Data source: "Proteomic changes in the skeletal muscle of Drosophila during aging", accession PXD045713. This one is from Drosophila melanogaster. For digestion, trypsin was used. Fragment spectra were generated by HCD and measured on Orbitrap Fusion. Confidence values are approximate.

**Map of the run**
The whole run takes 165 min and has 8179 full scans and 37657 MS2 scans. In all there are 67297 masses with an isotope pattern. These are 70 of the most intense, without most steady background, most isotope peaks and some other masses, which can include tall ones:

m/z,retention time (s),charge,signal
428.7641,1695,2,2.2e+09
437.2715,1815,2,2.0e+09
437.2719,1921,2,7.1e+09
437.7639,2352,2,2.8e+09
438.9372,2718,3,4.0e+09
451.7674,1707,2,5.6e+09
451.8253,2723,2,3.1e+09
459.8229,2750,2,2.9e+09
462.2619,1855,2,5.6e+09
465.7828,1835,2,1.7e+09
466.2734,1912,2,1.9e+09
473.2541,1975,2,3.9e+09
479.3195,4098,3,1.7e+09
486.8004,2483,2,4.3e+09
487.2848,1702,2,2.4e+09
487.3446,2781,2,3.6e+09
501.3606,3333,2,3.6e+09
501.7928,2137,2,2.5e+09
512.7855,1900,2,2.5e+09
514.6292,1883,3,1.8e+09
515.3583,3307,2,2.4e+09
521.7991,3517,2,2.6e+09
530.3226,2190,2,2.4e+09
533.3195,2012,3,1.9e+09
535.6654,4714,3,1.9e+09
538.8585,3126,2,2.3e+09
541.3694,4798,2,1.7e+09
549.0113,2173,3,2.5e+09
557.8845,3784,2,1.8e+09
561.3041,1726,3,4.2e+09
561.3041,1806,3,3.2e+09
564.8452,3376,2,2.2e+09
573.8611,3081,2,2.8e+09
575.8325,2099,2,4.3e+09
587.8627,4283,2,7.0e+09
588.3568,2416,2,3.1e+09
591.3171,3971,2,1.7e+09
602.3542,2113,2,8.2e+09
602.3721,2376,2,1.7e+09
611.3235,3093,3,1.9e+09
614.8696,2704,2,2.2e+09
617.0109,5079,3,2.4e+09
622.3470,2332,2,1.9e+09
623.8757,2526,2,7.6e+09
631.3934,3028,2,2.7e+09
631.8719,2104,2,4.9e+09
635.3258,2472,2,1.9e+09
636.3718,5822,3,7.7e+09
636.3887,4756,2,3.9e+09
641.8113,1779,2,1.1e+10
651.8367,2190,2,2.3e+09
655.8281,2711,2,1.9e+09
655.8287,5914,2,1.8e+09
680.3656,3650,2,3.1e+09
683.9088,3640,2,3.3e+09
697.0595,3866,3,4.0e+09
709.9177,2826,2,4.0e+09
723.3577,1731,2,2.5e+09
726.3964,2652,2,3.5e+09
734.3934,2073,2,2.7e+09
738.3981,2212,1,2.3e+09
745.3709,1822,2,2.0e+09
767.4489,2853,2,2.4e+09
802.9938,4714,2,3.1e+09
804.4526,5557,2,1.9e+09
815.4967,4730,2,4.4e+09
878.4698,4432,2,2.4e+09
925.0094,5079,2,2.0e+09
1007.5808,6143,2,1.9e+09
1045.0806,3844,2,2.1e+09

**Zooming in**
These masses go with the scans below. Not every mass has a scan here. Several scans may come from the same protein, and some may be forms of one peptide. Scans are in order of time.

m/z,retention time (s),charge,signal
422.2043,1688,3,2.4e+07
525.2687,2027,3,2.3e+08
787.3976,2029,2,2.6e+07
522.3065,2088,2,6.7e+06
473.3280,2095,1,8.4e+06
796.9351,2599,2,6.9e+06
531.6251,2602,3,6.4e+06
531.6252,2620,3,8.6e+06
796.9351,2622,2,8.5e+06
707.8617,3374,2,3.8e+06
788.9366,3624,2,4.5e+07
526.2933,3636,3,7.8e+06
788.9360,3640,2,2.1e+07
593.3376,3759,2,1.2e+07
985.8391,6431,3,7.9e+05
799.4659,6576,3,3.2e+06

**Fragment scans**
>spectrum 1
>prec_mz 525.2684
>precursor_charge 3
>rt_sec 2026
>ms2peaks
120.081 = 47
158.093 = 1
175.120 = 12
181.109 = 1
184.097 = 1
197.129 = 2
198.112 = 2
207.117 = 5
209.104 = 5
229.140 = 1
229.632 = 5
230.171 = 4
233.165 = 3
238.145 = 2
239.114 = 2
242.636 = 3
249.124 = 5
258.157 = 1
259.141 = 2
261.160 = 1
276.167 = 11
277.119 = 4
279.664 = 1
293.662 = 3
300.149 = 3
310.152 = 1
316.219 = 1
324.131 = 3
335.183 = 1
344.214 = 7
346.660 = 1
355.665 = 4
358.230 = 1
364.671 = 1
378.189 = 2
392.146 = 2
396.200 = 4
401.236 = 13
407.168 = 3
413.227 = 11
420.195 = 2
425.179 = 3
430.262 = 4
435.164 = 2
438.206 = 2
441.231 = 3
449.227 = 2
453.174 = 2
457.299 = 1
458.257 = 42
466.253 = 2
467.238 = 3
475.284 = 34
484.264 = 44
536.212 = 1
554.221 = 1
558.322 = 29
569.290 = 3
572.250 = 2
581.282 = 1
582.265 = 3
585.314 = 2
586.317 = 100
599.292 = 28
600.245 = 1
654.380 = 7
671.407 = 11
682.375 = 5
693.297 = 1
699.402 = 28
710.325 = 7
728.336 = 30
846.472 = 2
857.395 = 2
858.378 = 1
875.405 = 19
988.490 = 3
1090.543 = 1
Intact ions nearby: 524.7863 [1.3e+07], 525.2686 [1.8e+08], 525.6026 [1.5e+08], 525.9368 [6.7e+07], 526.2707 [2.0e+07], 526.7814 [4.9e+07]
Identified fragments: 120.081 -> imm. F | 158.093 -> y1-NH3 | 175.120 -> y1 | 181.109 -> int. AH-CO | 198.112 -> y3-H2O++ | 207.117 -> y3++ | 209.104 -> int. AH | 230.171 -> intact tag | 233.165 -> int. LF-CO | 239.114 -> int. HT | 242.636 -> y4++ | 249.124 -> int. FE-CO | 258.157 -> y2-H2O | 259.141 -> y2-NH3 | 261.160 -> int. LF | 276.167 -> y2 | 277.119 -> int. FE | 300.149 -> y5++ | 310.152 -> int. AHT | 316.219 -> a1 | 324.131 -> int. DAH | 344.214 -> b1 | 355.665 -> y6-H2O++ | 364.671 -> y6++ | 392.146 -> int. FED | 396.200 -> y3-NH3 | 401.236 -> b2 | 413.227 -> y3 | 425.179 -> int. DAHT | 430.262 -> a3 | 438.206 -> y7++ | 441.231 -> b3-NH3 | 453.174 -> int. EDAH | 458.257 -> b3 | 466.253 -> y4-H2O | 467.238 -> y4-NH3 | 484.264 -> y4 | 558.322 -> a4 | 569.290 -> b4-NH3 | 581.282 -> y5-H2O | 582.265 -> y5-NH3 | 586.317 -> b4 | 599.292 -> y5 | 671.407 -> a5 | 682.375 -> b5-NH3 | 699.402 -> b5 | 710.325 -> y6-H2O | 728.336 -> y6 | 846.472 -> b6 | 857.395 -> y7-H2O | 858.378 -> y7-NH3 | 875.405 -> y7 | 988.490 -> y8 | 1090.543 -> b8
Hits:
1) (tmt)-NGGQLFEDAHTR	0.99

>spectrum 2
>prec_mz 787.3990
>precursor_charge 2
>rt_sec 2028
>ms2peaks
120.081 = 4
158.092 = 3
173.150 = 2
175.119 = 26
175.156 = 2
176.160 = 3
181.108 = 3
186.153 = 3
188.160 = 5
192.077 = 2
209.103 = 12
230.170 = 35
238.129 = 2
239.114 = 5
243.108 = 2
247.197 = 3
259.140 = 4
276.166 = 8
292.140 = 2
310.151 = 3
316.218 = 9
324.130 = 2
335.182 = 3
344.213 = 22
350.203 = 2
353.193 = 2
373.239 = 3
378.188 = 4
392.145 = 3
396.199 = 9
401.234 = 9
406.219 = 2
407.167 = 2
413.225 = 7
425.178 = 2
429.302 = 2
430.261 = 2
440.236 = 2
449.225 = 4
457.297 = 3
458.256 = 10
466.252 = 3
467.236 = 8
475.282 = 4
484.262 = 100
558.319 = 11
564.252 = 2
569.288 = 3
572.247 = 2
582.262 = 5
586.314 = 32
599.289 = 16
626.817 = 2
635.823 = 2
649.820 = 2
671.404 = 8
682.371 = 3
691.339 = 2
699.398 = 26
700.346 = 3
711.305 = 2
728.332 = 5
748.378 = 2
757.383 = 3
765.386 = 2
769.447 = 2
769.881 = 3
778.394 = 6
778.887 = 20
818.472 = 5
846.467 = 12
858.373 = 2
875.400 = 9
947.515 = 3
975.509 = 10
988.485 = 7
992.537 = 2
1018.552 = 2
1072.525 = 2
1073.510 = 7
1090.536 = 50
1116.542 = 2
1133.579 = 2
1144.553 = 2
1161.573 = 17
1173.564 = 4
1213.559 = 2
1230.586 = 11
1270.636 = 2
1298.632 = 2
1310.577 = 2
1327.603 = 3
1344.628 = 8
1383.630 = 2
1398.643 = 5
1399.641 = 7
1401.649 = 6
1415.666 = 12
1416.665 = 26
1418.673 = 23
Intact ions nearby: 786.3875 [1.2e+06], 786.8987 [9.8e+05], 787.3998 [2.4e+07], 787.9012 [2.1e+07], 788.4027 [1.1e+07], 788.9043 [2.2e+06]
Same neutral mass as scan 1, in a different charge state and at about the same time. Recurring here: that scan's y1, y2, y3, y4, y5, y6, y7 and y8.
Identified fragments: 120.081 -> imm. F | 158.092 -> y1-NH3 | 175.119 -> y1 | 181.108 -> int. AH-CO | 209.103 -> int. AH | 230.170 -> intact tag | 239.114 -> int. HT | 243.108 -> int. GGQ | 259.140 -> y2-NH3 | 276.166 -> y2 | 292.140 -> int. AHT-H2O | 310.151 -> int. AHT | 316.218 -> a1 | 324.130 -> int. DAH | 344.213 -> b1 | 373.239 -> a2 | 392.145 -> int. FED | 396.199 -> y3-NH3 | 401.234 -> b2 | 413.225 -> y3 | 425.178 -> int. DAHT | 430.261 -> a3 | 458.256 -> b3 | 466.252 -> y4-H2O | 467.236 -> y4-NH3 | 484.262 -> y4 | 558.319 -> a4 | 569.288 -> b4-NH3 | 582.262 -> y5-NH3 | 586.314 -> b4 | 599.289 -> y5 | 649.820 -> b10++ | 671.404 -> a5 | 682.371 -> b5-NH3 | 691.339 -> b11-H2O++ | 699.398 -> b5 | 700.346 -> b11++ | 711.305 -> y6-NH3 | 728.332 -> y6 | 778.394 -> parent-H2O++ | 778.887 -> parent-NH3++ | 818.472 -> a6 | 846.467 -> b6 | 858.373 -> y7-NH3 | 875.400 -> y7 | 947.515 -> a7 | 975.509 -> b7 | 988.485 -> y8 | 1072.525 -> b8-H2O | 1073.510 -> b8-NH3 | 1090.536 -> b8 | 1116.542 -> y9 | 1133.579 -> a9 | 1144.553 -> b9-NH3 | 1161.573 -> b9 | 1173.564 -> y10 | 1213.559 -> y11-NH3 | 1230.586 -> y11 | 1270.636 -> a10 | 1298.632 -> b10
Hits:
1) (tmt)-NGGQLFEDAHTR	0.99

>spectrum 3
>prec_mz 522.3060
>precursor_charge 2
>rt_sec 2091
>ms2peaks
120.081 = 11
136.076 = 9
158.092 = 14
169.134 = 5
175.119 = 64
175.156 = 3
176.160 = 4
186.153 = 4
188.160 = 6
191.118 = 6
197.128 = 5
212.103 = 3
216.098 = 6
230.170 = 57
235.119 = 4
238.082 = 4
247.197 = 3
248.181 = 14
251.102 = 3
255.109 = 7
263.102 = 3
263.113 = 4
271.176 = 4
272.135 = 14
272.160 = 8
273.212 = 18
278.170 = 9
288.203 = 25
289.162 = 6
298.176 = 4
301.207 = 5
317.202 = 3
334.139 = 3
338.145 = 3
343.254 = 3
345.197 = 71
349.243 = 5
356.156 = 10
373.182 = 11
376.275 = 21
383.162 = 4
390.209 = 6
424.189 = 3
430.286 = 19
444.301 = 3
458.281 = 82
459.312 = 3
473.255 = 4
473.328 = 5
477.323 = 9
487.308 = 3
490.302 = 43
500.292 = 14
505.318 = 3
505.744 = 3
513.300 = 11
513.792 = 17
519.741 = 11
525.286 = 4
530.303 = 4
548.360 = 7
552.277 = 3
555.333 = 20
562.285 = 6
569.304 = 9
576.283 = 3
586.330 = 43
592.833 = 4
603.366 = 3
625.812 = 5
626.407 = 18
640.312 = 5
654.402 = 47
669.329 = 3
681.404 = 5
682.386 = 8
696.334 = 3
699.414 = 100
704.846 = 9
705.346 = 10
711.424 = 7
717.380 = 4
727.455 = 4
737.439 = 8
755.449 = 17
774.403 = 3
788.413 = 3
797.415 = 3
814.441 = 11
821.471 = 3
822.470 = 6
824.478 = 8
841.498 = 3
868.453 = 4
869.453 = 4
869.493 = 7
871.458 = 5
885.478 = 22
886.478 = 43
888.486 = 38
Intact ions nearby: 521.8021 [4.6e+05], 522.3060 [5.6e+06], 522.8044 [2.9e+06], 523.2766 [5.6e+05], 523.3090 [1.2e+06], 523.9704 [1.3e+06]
Identified fragments: 158.092 -> y1-NH3 | 169.134 -> int. PV-CO | 175.119 -> y1 | 197.128 -> int. PV | 216.098 -> int. TN | 230.170 -> intact tag | 272.135 -> y2-NH3 | 289.162 -> y2 | 298.176 -> int. PVT | 317.202 -> a1 | 345.197 -> b1 | 373.182 -> y3-NH3 | 390.209 -> y3 | 430.286 -> a2 | 458.281 -> b2 | 513.300 -> parent-H2O++ | 513.792 -> parent-NH3++ | 555.333 -> b3 | 569.304 -> y5-NH3 | 586.330 -> y5 | 626.407 -> a4 | 654.402 -> b4 | 681.404 -> y6-H2O | 682.386 -> y6-NH3 | 699.414 -> y6 | 727.455 -> a5 | 737.439 -> b5-H2O | 755.449 -> b5 | 841.498 -> a6 | 869.493 -> b6
Hits:
1) (tmt)-DLPVTNR	0.99

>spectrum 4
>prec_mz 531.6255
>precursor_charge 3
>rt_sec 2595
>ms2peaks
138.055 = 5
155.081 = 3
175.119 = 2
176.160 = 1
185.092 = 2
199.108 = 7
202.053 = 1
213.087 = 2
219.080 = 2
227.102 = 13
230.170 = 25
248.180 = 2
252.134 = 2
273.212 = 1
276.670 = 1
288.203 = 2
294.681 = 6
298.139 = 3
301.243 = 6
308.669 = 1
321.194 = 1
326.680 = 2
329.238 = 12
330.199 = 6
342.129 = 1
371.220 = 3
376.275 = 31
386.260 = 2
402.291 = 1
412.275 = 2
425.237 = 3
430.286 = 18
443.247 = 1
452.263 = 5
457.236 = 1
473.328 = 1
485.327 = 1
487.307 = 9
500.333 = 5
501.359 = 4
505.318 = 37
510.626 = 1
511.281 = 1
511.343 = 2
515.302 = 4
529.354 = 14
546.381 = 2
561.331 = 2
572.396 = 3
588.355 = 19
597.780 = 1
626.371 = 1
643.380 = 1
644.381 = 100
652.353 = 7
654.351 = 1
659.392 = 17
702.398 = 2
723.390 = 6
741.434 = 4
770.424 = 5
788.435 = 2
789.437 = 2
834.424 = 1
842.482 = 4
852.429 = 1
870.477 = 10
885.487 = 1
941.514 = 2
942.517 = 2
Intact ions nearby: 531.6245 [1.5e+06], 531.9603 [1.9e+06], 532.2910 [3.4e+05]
Identified fragments: 185.092 -> int. DP-CO | 199.108 -> int. PE-CO | 213.087 -> int. DP | 219.080 -> int. AM(ox) | 227.102 -> int. PE | 230.170 -> intact tag | 294.681 -> y3-CH4SO++ | 298.139 -> int. PEA | 301.243 -> a1 | 326.680 -> y3++ | 329.238 -> b1 | 342.129 -> int. DPE | 376.275 -> y1 | 402.291 -> a2 | 412.275 -> b2-H2O | 430.286 -> b2 | 487.307 -> y2-H2O | 501.359 -> a3 | 505.318 -> y2 | 511.343 -> b3-H2O | 529.354 -> b3 | 588.355 -> y3-CH4SO | 626.371 -> b4-H2O | 644.381 -> b4 | 652.353 -> y3 | 659.392 -> y4-CH4SO | 723.390 -> y4 | 741.434 -> b5 | 788.435 -> y5-CH4SO | 789.437 -> y5-CH4SO isotope | 834.424 -> y5-H2O | 842.482 -> a6 | 852.429 -> y5 | 870.477 -> b6 | 885.487 -> y6-CH4SO | 941.514 -> b7 | 942.517 -> b7 isotope
Hits:
1) (tmt)-VTVDPEAM(ox)EK(tmt)	0.99

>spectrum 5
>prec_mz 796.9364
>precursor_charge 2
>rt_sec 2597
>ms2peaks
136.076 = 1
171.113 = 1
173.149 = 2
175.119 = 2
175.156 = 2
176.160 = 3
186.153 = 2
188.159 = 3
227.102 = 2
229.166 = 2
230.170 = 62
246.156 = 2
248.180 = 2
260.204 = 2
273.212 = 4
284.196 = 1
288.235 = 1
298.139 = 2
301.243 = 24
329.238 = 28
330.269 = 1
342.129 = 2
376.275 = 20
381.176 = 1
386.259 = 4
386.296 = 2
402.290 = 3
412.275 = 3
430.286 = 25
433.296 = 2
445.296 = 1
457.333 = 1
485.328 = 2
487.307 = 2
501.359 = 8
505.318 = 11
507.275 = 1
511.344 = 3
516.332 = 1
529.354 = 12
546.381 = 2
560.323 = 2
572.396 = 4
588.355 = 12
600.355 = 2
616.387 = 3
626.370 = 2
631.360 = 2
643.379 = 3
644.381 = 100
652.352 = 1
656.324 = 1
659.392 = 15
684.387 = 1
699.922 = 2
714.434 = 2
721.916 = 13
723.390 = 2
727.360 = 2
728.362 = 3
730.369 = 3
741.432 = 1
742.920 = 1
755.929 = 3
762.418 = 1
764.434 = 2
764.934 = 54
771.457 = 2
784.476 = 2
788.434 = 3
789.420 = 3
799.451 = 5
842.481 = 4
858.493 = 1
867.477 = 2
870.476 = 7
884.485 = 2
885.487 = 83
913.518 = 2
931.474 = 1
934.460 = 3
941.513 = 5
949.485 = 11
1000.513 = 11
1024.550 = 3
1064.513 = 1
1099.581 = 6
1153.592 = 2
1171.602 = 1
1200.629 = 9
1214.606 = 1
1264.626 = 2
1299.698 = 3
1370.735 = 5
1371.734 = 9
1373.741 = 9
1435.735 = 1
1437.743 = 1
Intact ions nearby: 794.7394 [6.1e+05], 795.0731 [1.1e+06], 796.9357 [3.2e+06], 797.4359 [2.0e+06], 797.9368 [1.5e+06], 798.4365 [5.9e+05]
Same neutral mass as scan 4, at another charge and at about the same time. The peaks in common include scan 4's b4, b5, b6, b7, y1, y2, y3 and y4.
Identified fragments: 230.170 -> intact tag | 298.139 -> int. PEA | 301.243 -> a1 | 329.238 -> b1 | 342.129 -> int. DPE | 376.275 -> y1 | 402.290 -> a2 | 412.275 -> b2-H2O | 430.286 -> b2 | 487.307 -> y2-H2O | 501.359 -> a3 | 505.318 -> y2 | 511.344 -> b3-H2O | 529.354 -> b3 | 588.355 -> y3-CH4SO | 616.387 -> a4 | 626.370 -> b4-H2O | 644.381 -> b4 | 652.352 -> y3 | 659.392 -> y4-CH4SO | 723.390 -> y4 | 741.432 -> b5 | 764.934 -> parent-CH4SO++ | 788.434 -> y5-CH4SO | 842.481 -> a6 | 870.476 -> b6 | 885.487 -> y6-CH4SO | 913.518 -> a7 | 931.474 -> y6-H2O | 941.513 -> b7 | 949.485 -> y6 | 1000.513 -> y7-CH4SO | 1024.550 -> b8-CH4SO | 1064.513 -> y7 | 1099.581 -> y8-CH4SO | 1153.592 -> b9-CH4SO | 1200.629 -> y9-CH4SO | 1264.626 -> y9
Hits:
1) (tmt)-VTVDPEAM(ox)EK(tmt)	0.99

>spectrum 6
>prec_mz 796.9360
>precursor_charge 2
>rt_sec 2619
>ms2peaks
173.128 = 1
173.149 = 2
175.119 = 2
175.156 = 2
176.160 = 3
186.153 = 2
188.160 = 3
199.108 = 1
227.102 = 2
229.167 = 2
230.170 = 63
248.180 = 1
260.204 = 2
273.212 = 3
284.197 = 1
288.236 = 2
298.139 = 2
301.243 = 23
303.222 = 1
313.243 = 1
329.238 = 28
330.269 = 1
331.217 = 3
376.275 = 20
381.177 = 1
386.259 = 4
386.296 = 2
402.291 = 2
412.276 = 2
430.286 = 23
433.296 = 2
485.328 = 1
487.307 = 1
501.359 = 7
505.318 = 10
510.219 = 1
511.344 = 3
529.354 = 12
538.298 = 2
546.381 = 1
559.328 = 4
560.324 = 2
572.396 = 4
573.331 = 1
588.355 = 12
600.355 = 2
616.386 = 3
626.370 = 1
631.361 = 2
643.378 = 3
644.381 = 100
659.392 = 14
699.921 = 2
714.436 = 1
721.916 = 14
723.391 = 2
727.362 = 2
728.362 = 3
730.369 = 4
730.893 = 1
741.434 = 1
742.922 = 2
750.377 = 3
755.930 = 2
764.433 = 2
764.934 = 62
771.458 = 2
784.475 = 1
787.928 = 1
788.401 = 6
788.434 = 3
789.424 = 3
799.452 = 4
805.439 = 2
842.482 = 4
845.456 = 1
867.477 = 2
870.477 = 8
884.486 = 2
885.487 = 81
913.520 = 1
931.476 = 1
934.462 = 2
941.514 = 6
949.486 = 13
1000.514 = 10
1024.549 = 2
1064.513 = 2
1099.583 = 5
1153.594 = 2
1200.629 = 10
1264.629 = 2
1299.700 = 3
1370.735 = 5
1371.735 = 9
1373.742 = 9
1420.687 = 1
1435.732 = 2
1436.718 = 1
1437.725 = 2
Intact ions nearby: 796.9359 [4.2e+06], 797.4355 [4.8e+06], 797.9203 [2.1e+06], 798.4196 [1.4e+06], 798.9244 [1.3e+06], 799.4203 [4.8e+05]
The same precursor as scan 5 and at about the same time. The peaks in common include scan 5's b6, b7, y1, y2, y4, y6, y7 and y9.
Identified fragments: 230.170 -> intact tag | 298.139 -> int. PEA | 301.243 -> a1 | 329.238 -> b1 | 376.275 -> y1 | 402.291 -> a2 | 412.276 -> b2-H2O | 430.286 -> b2 | 487.307 -> y2-H2O | 501.359 -> a3 | 505.318 -> y2 | 511.344 -> b3-H2O | 529.354 -> b3 | 588.355 -> y3-CH4SO | 616.386 -> a4 | 626.370 -> b4-H2O | 644.381 -> b4 | 659.392 -> y4-CH4SO | 723.391 -> y4 | 741.434 -> b5 | 764.934 -> parent-CH4SO++ | 787.928 -> parent-H2O++ | 788.434 -> y5-CH4SO | 842.482 -> a6 | 870.477 -> b6 | 885.487 -> y6-CH4SO | 913.520 -> a7 | 931.476 -> y6-H2O | 941.514 -> b7 | 949.486 -> y6 | 1000.514 -> y7-CH4SO | 1024.549 -> b8-CH4SO | 1064.513 -> y7 | 1099.583 -> y8-CH4SO | 1153.594 -> b9-CH4SO | 1200.629 -> y9-CH4SO | 1264.629 -> y9
Hits:
1) (tmt)-VTVDPEAM(ox)EK(tmt)	0.99

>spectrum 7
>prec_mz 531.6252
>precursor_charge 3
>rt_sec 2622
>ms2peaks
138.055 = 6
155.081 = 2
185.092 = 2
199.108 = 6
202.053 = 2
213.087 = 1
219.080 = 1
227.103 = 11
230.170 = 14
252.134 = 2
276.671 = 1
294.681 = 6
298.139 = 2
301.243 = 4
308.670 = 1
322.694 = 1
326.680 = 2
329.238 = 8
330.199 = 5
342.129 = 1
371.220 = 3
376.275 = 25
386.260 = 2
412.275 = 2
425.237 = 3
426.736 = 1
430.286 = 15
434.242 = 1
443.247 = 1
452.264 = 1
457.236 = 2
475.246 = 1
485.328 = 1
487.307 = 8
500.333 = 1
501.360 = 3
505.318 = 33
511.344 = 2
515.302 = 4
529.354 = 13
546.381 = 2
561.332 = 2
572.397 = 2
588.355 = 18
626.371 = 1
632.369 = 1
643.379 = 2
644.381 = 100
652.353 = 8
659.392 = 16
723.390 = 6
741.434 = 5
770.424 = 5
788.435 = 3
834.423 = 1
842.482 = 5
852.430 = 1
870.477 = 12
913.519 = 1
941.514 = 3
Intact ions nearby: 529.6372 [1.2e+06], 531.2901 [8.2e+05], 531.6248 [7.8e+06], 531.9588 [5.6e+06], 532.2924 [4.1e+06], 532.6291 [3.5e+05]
The same precursor as scan 4 and at about the same time. Recurring here: scan 4's b6, b7, y1, y2, y3, y3++, y4 and y5.
Identified fragments: 185.092 -> int. DP-CO | 199.108 -> int. PE-CO | 213.087 -> int. DP | 219.080 -> int. AM(ox) | 227.103 -> int. PE | 230.170 -> intact tag | 294.681 -> y3-CH4SO++ | 298.139 -> int. PEA | 301.243 -> a1 | 326.680 -> y3++ | 329.238 -> b1 | 342.129 -> int. DPE | 376.275 -> y1 | 412.275 -> b2-H2O | 430.286 -> b2 | 443.247 -> y6-CH4SO++ | 475.246 -> y6++ | 487.307 -> y2-H2O | 501.360 -> a3 | 505.318 -> y2 | 511.344 -> b3-H2O | 529.354 -> b3 | 588.355 -> y3-CH4SO | 626.371 -> b4-H2O | 644.381 -> b4 | 652.353 -> y3 | 659.392 -> y4-CH4SO | 723.390 -> y4 | 741.434 -> b5 | 788.435 -> y5-CH4SO | 834.423 -> y5-H2O | 842.482 -> a6 | 852.430 -> y5 | 870.477 -> b6 | 913.519 -> a7 | 941.514 -> b7
Hits:
1) (tmt)-VTVDPEAM(ox)EK(tmt)	0.99

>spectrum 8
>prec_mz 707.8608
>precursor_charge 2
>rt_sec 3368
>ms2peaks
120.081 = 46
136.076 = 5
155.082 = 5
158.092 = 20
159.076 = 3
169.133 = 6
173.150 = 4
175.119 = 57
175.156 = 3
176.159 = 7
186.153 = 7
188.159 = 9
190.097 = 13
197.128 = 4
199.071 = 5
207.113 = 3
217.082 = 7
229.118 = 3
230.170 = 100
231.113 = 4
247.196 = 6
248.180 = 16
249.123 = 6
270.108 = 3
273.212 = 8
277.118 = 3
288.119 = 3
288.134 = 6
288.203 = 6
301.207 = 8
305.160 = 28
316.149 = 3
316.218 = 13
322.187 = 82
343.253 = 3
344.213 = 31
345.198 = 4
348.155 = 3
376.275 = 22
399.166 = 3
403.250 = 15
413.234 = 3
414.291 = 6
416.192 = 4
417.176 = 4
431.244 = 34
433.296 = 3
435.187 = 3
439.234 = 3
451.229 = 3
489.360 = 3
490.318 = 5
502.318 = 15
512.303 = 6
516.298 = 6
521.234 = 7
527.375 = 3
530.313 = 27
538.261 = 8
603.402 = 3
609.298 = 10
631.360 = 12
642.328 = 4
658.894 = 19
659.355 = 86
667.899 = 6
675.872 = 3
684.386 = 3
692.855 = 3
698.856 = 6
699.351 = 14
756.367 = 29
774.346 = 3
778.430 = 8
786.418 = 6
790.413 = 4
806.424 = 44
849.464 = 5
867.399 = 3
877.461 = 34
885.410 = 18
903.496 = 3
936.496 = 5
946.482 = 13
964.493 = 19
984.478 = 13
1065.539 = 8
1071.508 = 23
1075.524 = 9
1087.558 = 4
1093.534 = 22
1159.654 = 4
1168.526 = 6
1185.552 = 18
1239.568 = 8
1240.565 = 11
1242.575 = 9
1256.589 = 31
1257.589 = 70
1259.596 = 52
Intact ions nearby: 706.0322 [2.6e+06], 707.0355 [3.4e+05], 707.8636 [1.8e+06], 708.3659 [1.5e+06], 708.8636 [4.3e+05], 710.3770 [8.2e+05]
Identified fragments: 120.081 -> imm. F | 158.092 -> y1-NH3 | 159.076 -> int. AS | 175.119 -> y1 | 199.071 -> int. SE-H2O | 217.082 -> int. SE | 229.118 -> int. VE | 230.170 -> intact tag | 249.123 -> int. EF-CO | 270.108 -> int. ASE-H2O | 277.118 -> int. EF | 288.119 -> int. ASE | 305.160 -> y2-NH3 | 316.149 -> int. SVE | 316.218 -> a1 | 322.187 -> y2 | 344.213 -> b1 | 348.155 -> int. EFA | 403.250 -> a2 | 413.234 -> b2-H2O | 431.244 -> b2 | 435.187 -> int. EFAS | 451.229 -> y3 | 502.318 -> a3 | 512.303 -> b3-H2O | 521.234 -> y4-NH3 | 530.313 -> b3 | 538.261 -> y4 | 609.298 -> y5 | 631.360 -> a4 | 642.328 -> b4-NH3 | 659.355 -> b4 | 698.856 -> parent-H2O++ | 699.351 -> parent-NH3++ | 756.367 -> y6 | 778.430 -> a5 | 806.424 -> b5 | 849.464 -> a6 | 867.399 -> y7-H2O | 877.461 -> b6 | 885.410 -> y7 | 936.496 -> a7 | 946.482 -> b7-H2O | 964.493 -> b7 | 984.478 -> y8 | 1065.539 -> a8 | 1071.508 -> y9 | 1075.524 -> b8-H2O | 1093.534 -> b8
Hits:
1) (tmt)-NSVEFASEFR	0.99

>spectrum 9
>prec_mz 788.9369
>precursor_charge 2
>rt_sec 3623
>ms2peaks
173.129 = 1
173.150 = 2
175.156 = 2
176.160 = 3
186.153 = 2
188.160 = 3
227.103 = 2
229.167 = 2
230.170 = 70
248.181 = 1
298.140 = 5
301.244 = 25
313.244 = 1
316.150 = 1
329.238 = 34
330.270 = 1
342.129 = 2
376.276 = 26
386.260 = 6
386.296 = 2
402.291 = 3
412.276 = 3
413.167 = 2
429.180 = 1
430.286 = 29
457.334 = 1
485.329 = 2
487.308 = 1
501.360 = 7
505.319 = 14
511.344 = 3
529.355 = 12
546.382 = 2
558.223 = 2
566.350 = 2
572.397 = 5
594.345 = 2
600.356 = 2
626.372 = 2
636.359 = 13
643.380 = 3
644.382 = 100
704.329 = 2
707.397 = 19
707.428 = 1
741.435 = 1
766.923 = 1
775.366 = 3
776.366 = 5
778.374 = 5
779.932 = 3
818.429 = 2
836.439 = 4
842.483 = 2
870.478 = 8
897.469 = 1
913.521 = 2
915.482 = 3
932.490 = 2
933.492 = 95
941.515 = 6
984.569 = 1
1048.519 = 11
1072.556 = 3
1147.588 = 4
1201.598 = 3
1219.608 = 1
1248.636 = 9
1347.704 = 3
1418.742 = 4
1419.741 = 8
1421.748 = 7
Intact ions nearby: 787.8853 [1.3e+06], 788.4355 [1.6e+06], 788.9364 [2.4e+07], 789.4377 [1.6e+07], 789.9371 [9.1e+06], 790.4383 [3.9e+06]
Compared with scan 7, this peptide measures about 15.99 Da lighter. Shared peaks include that scan's b2, b3, b4, b5, b6, b7, y1 and y2. Shifted by that mass: scan 7's y3 to 636.359, y4 to 707.397, y5 to 836.439.
Identified fragments: 227.103 -> int. PE | 230.170 -> intact tag | 298.140 -> int. PEA | 301.244 -> a1 | 316.150 -> int. TVD | 329.238 -> b1 | 342.129 -> int. DPE | 376.276 -> y1 | 402.291 -> a2 | 412.276 -> b2-H2O | 413.167 -> int. DPEA | 429.180 -> int. PEAM | 430.286 -> b2 | 487.308 -> y2-H2O | 501.360 -> a3 | 505.319 -> y2 | 511.344 -> b3-H2O | 529.355 -> b3 | 558.223 -> int. PEAME | 626.372 -> b4-H2O | 636.359 -> y3 | 644.382 -> b4 | 707.397 -> y4 | 741.435 -> b5 | 779.932 -> parent-H2O++ | 818.429 -> y5-H2O | 836.439 -> y5 | 842.483 -> a6 | 870.478 -> b6 | 913.521 -> a7 | 915.482 -> y6-H2O | 933.492 -> y6 | 941.515 -> b7 | 1048.519 -> y7 | 1072.556 -> b8 | 1147.588 -> y8 | 1201.598 -> b9 | 1248.636 -> y9
Hits:
1) (tmt)-VTVDPEAMEK(tmt)	0.99

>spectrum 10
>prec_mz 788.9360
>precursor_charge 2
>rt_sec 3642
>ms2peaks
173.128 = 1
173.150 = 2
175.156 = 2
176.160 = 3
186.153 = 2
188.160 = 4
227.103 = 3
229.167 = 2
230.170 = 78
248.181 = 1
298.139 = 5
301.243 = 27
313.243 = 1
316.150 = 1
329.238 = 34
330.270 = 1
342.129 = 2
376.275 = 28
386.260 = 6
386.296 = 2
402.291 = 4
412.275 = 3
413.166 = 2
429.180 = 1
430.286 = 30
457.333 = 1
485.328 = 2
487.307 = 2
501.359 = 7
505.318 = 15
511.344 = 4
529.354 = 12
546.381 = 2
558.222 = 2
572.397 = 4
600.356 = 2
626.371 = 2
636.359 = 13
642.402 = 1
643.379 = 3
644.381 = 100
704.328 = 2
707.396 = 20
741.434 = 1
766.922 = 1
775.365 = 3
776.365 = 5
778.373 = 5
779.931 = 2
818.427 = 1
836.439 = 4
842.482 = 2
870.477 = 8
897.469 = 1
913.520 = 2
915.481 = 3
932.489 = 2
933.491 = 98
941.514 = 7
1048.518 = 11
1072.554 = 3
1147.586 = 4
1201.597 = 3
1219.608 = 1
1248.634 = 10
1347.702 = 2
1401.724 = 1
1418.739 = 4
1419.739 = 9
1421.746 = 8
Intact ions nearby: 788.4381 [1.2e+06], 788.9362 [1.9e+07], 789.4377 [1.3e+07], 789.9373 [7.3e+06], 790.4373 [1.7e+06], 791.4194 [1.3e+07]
Same precursor as scan 9 and at about the same time. Shared peaks include scan 9's y2, y3, y4, y5, y6, y7, y8 and y9.
Identified fragments: 227.103 -> int. PE | 230.170 -> intact tag | 298.139 -> int. PEA | 301.243 -> a1 | 316.150 -> int. TVD | 329.238 -> b1 | 342.129 -> int. DPE | 376.275 -> y1 | 402.291 -> a2 | 412.275 -> b2-H2O | 413.166 -> int. DPEA | 429.180 -> int. PEAM | 430.286 -> b2 | 487.307 -> y2-H2O | 501.359 -> a3 | 505.318 -> y2 | 511.344 -> b3-H2O | 529.354 -> b3 | 558.222 -> int. PEAME | 626.371 -> b4-H2O | 636.359 -> y3 | 644.381 -> b4 | 707.396 -> y4 | 741.434 -> b5 | 779.931 -> parent-H2O++ | 818.427 -> y5-H2O | 836.439 -> y5 | 842.482 -> a6 | 870.477 -> b6 | 913.520 -> a7 | 915.481 -> y6-H2O | 933.491 -> y6 | 941.514 -> b7 | 1048.518 -> y7 | 1072.554 -> b8 | 1147.586 -> y8 | 1201.597 -> b9 | 1248.634 -> y9
Hits:
1) (tmt)-VTVDPEAMEK(tmt)	0.99

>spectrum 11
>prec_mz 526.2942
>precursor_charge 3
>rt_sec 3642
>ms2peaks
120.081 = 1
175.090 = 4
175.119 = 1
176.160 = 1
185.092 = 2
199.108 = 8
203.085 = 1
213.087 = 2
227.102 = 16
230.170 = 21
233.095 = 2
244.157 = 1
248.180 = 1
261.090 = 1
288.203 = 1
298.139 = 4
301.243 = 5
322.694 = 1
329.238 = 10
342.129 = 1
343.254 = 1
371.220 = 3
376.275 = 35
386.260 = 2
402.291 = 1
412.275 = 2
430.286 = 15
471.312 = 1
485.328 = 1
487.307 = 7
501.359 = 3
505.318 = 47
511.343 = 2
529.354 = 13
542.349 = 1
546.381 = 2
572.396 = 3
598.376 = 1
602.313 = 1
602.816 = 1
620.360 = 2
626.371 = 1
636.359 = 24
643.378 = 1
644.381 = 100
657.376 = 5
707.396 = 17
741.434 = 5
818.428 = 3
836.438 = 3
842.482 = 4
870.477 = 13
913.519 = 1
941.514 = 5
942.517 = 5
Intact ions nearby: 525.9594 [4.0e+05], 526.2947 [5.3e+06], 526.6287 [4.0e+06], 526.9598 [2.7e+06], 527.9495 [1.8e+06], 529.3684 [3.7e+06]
The same neutral mass as scan 9, in a different charge state and at about the same time. Recurring here: scan 9's b5, b6, b7, y1, y2, y3, y4 and y5.
Identified fragments: 175.090 -> int. AM-CO | 185.092 -> int. DP-CO | 199.108 -> int. PE-CO | 203.085 -> int. AM | 213.087 -> int. DP | 227.102 -> int. PE | 230.170 -> intact tag | 233.095 -> int. ME-CO | 244.157 -> y2-H2O++ | 261.090 -> int. ME | 298.139 -> int. PEA | 301.243 -> a1 | 329.238 -> b1 | 342.129 -> int. DPE | 376.275 -> y1 | 402.291 -> a2 | 412.275 -> b2-H2O | 430.286 -> b2 | 487.307 -> y2-H2O | 501.359 -> a3 | 505.318 -> y2 | 511.343 -> b3-H2O | 529.354 -> b3 | 626.371 -> b4-H2O | 636.359 -> y3 | 644.381 -> b4 | 707.396 -> y4 | 741.434 -> b5 | 818.428 -> y5-H2O | 836.438 -> y5 | 842.482 -> a6 | 870.477 -> b6 | 913.519 -> a7 | 941.514 -> b7 | 942.517 -> b7 isotope
Hits:
1) (tmt)-VTVDPEAMEK(tmt)	0.99

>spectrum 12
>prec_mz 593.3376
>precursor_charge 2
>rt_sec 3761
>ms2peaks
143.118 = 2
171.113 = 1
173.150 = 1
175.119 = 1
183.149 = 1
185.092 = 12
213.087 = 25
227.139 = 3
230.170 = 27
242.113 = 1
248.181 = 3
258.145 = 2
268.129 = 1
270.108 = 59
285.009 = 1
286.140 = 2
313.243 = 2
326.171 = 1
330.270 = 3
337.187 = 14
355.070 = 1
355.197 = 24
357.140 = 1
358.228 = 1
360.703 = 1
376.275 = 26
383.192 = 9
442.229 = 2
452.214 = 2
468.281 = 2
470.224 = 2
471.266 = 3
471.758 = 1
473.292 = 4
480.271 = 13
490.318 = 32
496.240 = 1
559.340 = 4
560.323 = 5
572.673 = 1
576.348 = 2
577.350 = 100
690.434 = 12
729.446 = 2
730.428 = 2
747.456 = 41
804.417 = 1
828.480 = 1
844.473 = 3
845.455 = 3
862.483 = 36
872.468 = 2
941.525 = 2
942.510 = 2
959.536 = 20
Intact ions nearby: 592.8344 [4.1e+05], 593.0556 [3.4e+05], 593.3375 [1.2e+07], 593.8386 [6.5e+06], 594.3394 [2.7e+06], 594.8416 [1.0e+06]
Identified fragments: 143.118 -> int. GL-CO | 171.113 -> int. GL | 185.092 -> int. PD-CO | 213.087 -> int. PD | 227.139 -> b2 | 230.170 -> intact tag | 258.145 -> int. GLS | 270.108 -> int. PDG | 286.140 -> int. DGL | 326.171 -> int. LPD | 376.275 -> y1 | 383.192 -> int. LPDG | 470.224 -> int. PDGLS | 471.266 -> y7-H2O++ | 471.758 -> y7-NH3++ | 473.292 -> y2-NH3 | 480.271 -> y7++ | 490.318 -> y2 | 496.240 -> b5 | 559.340 -> y3-H2O | 560.323 -> y3-NH3 | 577.350 -> y3 | 690.434 -> y4 | 729.446 -> y5-H2O | 730.428 -> y5-NH3 | 747.456 -> y5 | 844.473 -> y6-H2O | 845.455 -> y6-NH3 | 862.483 -> y6 | 941.525 -> y7-H2O | 942.510 -> y7-NH3 | 959.536 -> y7
Hits:
1) (ac)-ALPDGLSNK(tmt)	0.99

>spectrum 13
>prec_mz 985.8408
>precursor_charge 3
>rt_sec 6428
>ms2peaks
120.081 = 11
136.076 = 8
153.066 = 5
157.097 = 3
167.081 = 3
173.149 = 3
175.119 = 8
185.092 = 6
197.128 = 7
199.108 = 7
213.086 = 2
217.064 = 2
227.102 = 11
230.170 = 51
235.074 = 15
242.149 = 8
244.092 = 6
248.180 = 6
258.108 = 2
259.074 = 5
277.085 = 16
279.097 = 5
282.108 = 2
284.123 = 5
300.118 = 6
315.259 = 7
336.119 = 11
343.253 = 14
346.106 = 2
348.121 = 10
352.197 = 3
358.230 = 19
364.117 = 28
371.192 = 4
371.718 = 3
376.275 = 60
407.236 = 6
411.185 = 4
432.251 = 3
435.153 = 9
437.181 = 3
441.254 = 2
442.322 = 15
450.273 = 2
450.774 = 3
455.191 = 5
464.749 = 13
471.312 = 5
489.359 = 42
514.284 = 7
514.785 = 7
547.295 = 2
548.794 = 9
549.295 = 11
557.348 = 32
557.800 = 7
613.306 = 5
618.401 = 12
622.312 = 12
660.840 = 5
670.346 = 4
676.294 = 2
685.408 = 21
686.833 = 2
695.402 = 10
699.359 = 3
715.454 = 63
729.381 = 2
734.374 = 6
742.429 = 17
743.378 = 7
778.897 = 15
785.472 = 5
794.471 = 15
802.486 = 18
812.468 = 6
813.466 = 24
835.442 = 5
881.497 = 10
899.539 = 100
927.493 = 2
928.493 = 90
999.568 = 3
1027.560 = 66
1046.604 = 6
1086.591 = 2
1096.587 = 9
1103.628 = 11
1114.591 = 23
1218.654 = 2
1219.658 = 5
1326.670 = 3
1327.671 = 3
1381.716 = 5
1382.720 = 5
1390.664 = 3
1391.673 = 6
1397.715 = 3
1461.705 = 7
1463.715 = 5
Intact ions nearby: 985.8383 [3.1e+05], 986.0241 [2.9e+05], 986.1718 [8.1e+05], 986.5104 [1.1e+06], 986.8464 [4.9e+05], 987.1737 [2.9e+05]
Identified fragments: 120.081 -> imm. F | 136.076 -> imm. Y | 157.097 -> int. PS-CO | 167.081 -> int. PS-H2O | 185.092 -> int. PS | 199.108 -> int. PE-CO | 217.064 -> int. SM(ox)-H2O | 227.102 -> int. PE | 230.170 -> intact tag | 235.074 -> int. SM(ox) | 244.092 -> int. DQ | 259.074 -> int. M(ox)E-H2O | 277.085 -> int. M(ox)E | 279.097 -> int. YD | 315.259 -> a1 | 336.119 -> int. YDG | 343.253 -> b1 | 346.106 -> int. SM(ox)E-H2O | 348.121 -> int. M(ox)EA | 358.230 -> y4++ | 364.117 -> int. SM(ox)E | 376.275 -> y1 | 411.185 -> int. PSPE | 435.153 -> int. SM(ox)EA | 442.322 -> b2 | 450.273 -> y6++ | 450.774 -> y6++ isotope | 489.359 -> y2 | 557.348 -> b3 | 618.401 -> y3 | 685.408 -> b4 | 715.454 -> y4 | 742.429 -> b5 | 785.472 -> a6 | 802.486 -> y5 | 813.466 -> b6 | 899.539 -> y6 | 928.493 -> b7 | 999.568 -> a8 | 1027.560 -> b8 | 1046.604 -> y7 | 1086.591 -> y8-NH3 | 1096.587 -> b9-H2O | 1103.628 -> y8 | 1114.591 -> b9 | 1218.654 -> y9 | 1326.670 -> b11-CH4SO | 1327.671 -> b11-CH4SO isotope | 1381.716 -> y10 | 1382.720 -> y10 isotope | 1390.664 -> b11 | 1397.715 -> b12-CH4SO | 1461.705 -> b12
Hits:
1) (tmt)-IVDQGADVSM(ox)EAIYDGFPSPEIK(tmt)	0.99

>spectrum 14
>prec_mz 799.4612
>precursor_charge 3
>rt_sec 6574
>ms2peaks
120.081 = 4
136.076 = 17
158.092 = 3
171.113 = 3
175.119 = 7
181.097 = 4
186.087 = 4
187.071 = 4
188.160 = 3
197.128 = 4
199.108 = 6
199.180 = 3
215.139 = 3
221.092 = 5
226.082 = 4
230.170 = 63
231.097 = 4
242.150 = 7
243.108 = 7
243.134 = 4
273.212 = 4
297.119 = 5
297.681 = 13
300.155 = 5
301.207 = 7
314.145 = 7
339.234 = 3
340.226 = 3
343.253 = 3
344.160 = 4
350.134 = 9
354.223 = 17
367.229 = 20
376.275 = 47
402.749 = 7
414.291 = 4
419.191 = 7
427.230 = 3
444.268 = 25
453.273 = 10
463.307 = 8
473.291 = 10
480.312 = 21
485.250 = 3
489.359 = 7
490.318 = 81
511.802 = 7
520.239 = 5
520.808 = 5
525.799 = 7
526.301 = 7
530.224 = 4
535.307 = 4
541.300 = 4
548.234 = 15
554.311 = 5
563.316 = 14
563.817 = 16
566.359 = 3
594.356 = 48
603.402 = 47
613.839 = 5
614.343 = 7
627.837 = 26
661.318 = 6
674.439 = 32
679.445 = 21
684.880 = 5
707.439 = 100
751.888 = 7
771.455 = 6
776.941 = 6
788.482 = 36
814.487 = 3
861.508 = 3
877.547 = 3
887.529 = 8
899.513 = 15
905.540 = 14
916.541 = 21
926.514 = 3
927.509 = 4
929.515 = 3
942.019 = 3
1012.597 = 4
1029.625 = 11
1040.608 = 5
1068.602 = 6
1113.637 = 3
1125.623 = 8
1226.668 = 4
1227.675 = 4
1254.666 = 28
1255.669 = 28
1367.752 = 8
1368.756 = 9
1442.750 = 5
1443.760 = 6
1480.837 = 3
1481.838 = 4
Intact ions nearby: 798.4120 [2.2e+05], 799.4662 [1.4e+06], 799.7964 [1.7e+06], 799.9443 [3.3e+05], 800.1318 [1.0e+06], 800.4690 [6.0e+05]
Identified fragments: 136.076 -> imm. Y | 158.092 -> int. NA-CO | 171.113 -> int. PT-CO | 181.097 -> int. PT-H2O | 186.087 -> int. NA | 187.071 -> int. GE | 199.108 -> int. PT | 215.139 -> int. EI-CO | 221.092 -> int. YG | 230.170 -> intact tag | 242.150 -> int. IQ | 243.108 -> int. QN | 243.134 -> int. EI | 297.681 -> b3++ | 300.155 -> int. GEI | 314.145 -> int. QNA | 339.234 -> a1 | 350.134 -> int. YGE | 354.223 -> b4++ | 367.229 -> b1 | 376.275 -> y1 | 402.749 -> b5++ | 419.191 -> int. PTYG | 427.230 -> int. IQNA | 444.268 -> b6-H2O++ | 453.273 -> b6++ | 473.291 -> y2-NH3 | 480.312 -> b2 | 490.318 -> y2 | 525.799 -> b7-H2O++ | 526.301 -> b7-H2O++ isotope | 548.234 -> int. PTYGE | 554.311 -> b8-H2O++ | 563.316 -> b8++ | 563.817 -> b8++ isotope | 566.359 -> a3 | 594.356 -> b3 | 603.402 -> y3 | 627.837 -> b9++ | 661.318 -> int. PTYGEI | 674.439 -> y4 | 679.445 -> a4 | 707.439 -> b4 | 771.455 -> y5-NH3 | 788.482 -> y5 | 877.547 -> a6 | 887.529 -> b6-H2O | 899.513 -> y6-NH3 | 905.540 -> b6 | 916.541 -> y6 | 1012.597 -> y7-NH3 | 1029.625 -> y7 | 1040.608 -> a7 | 1068.602 -> b7 | 1125.623 -> b8 | 1226.668 -> a9 | 1227.675 -> a9 isotope | 1254.666 -> b9 | 1255.669 -> b9 isotope | 1367.752 -> b10 | 1368.756 -> b10 isotope | 1480.837 -> b11 | 1481.838 -> b11 isotope
Hits:
1) (tmt)-HINLPTYGEIIQNAINK(tmt)	0.99

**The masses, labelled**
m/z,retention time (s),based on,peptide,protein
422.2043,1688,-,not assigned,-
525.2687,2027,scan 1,(tmt)-NGGQLFEDAHTR,sls (or a close relative)
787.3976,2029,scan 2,(tmt)-NGGQLFEDAHTR,sls (or a close relative)
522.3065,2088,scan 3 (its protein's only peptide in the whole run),(tmt)-DLPVTNR,Palmitoyltransferase (A0A0B4LF16) (rests on one peptide)
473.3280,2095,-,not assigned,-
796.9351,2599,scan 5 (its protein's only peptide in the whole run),(tmt)-VTVDPEAM(ox)EK(tmt),comt (rests on one peptide)
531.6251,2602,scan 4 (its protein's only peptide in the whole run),(tmt)-VTVDPEAM(ox)EK(tmt),comt (rests on one peptide)
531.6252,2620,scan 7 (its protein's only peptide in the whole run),(tmt)-VTVDPEAM(ox)EK(tmt),comt (rests on one peptide)
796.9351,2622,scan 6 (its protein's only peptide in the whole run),(tmt)-VTVDPEAM(ox)EK(tmt),comt (rests on one peptide)
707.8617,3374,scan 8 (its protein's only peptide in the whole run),(tmt)-NSVEFASEFR,Nepl14 (rests on one peptide)
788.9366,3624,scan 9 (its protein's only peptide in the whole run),(tmt)-VTVDPEAMEK(tmt),comt (rests on one peptide)
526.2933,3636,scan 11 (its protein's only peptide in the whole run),(tmt)-VTVDPEAMEK(tmt),comt (rests on one peptide)
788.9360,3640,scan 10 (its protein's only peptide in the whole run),(tmt)-VTVDPEAMEK(tmt),comt (rests on one peptide)
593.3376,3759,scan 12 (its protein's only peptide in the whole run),(ac)-ALPDGLSNK(tmt),COX7AL2 (rests on one peptide)
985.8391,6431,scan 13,(tmt)-IVDQGADVSM(ox)EAIYDGFPSPEIK(tmt),sls (or a close relative)
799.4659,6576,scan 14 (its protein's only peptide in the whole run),(tmt)-HINLPTYGEIIQNAINK(tmt),Idh3b (rests on one peptide)

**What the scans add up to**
- Scans 1, 2 and 13: 2 peptides of Isoform B of Titin (sls, Q9I7U4-3). These scans cover residues 987-1009 and 1013-1024 of its 17970 residues. Each could also come from a close relative.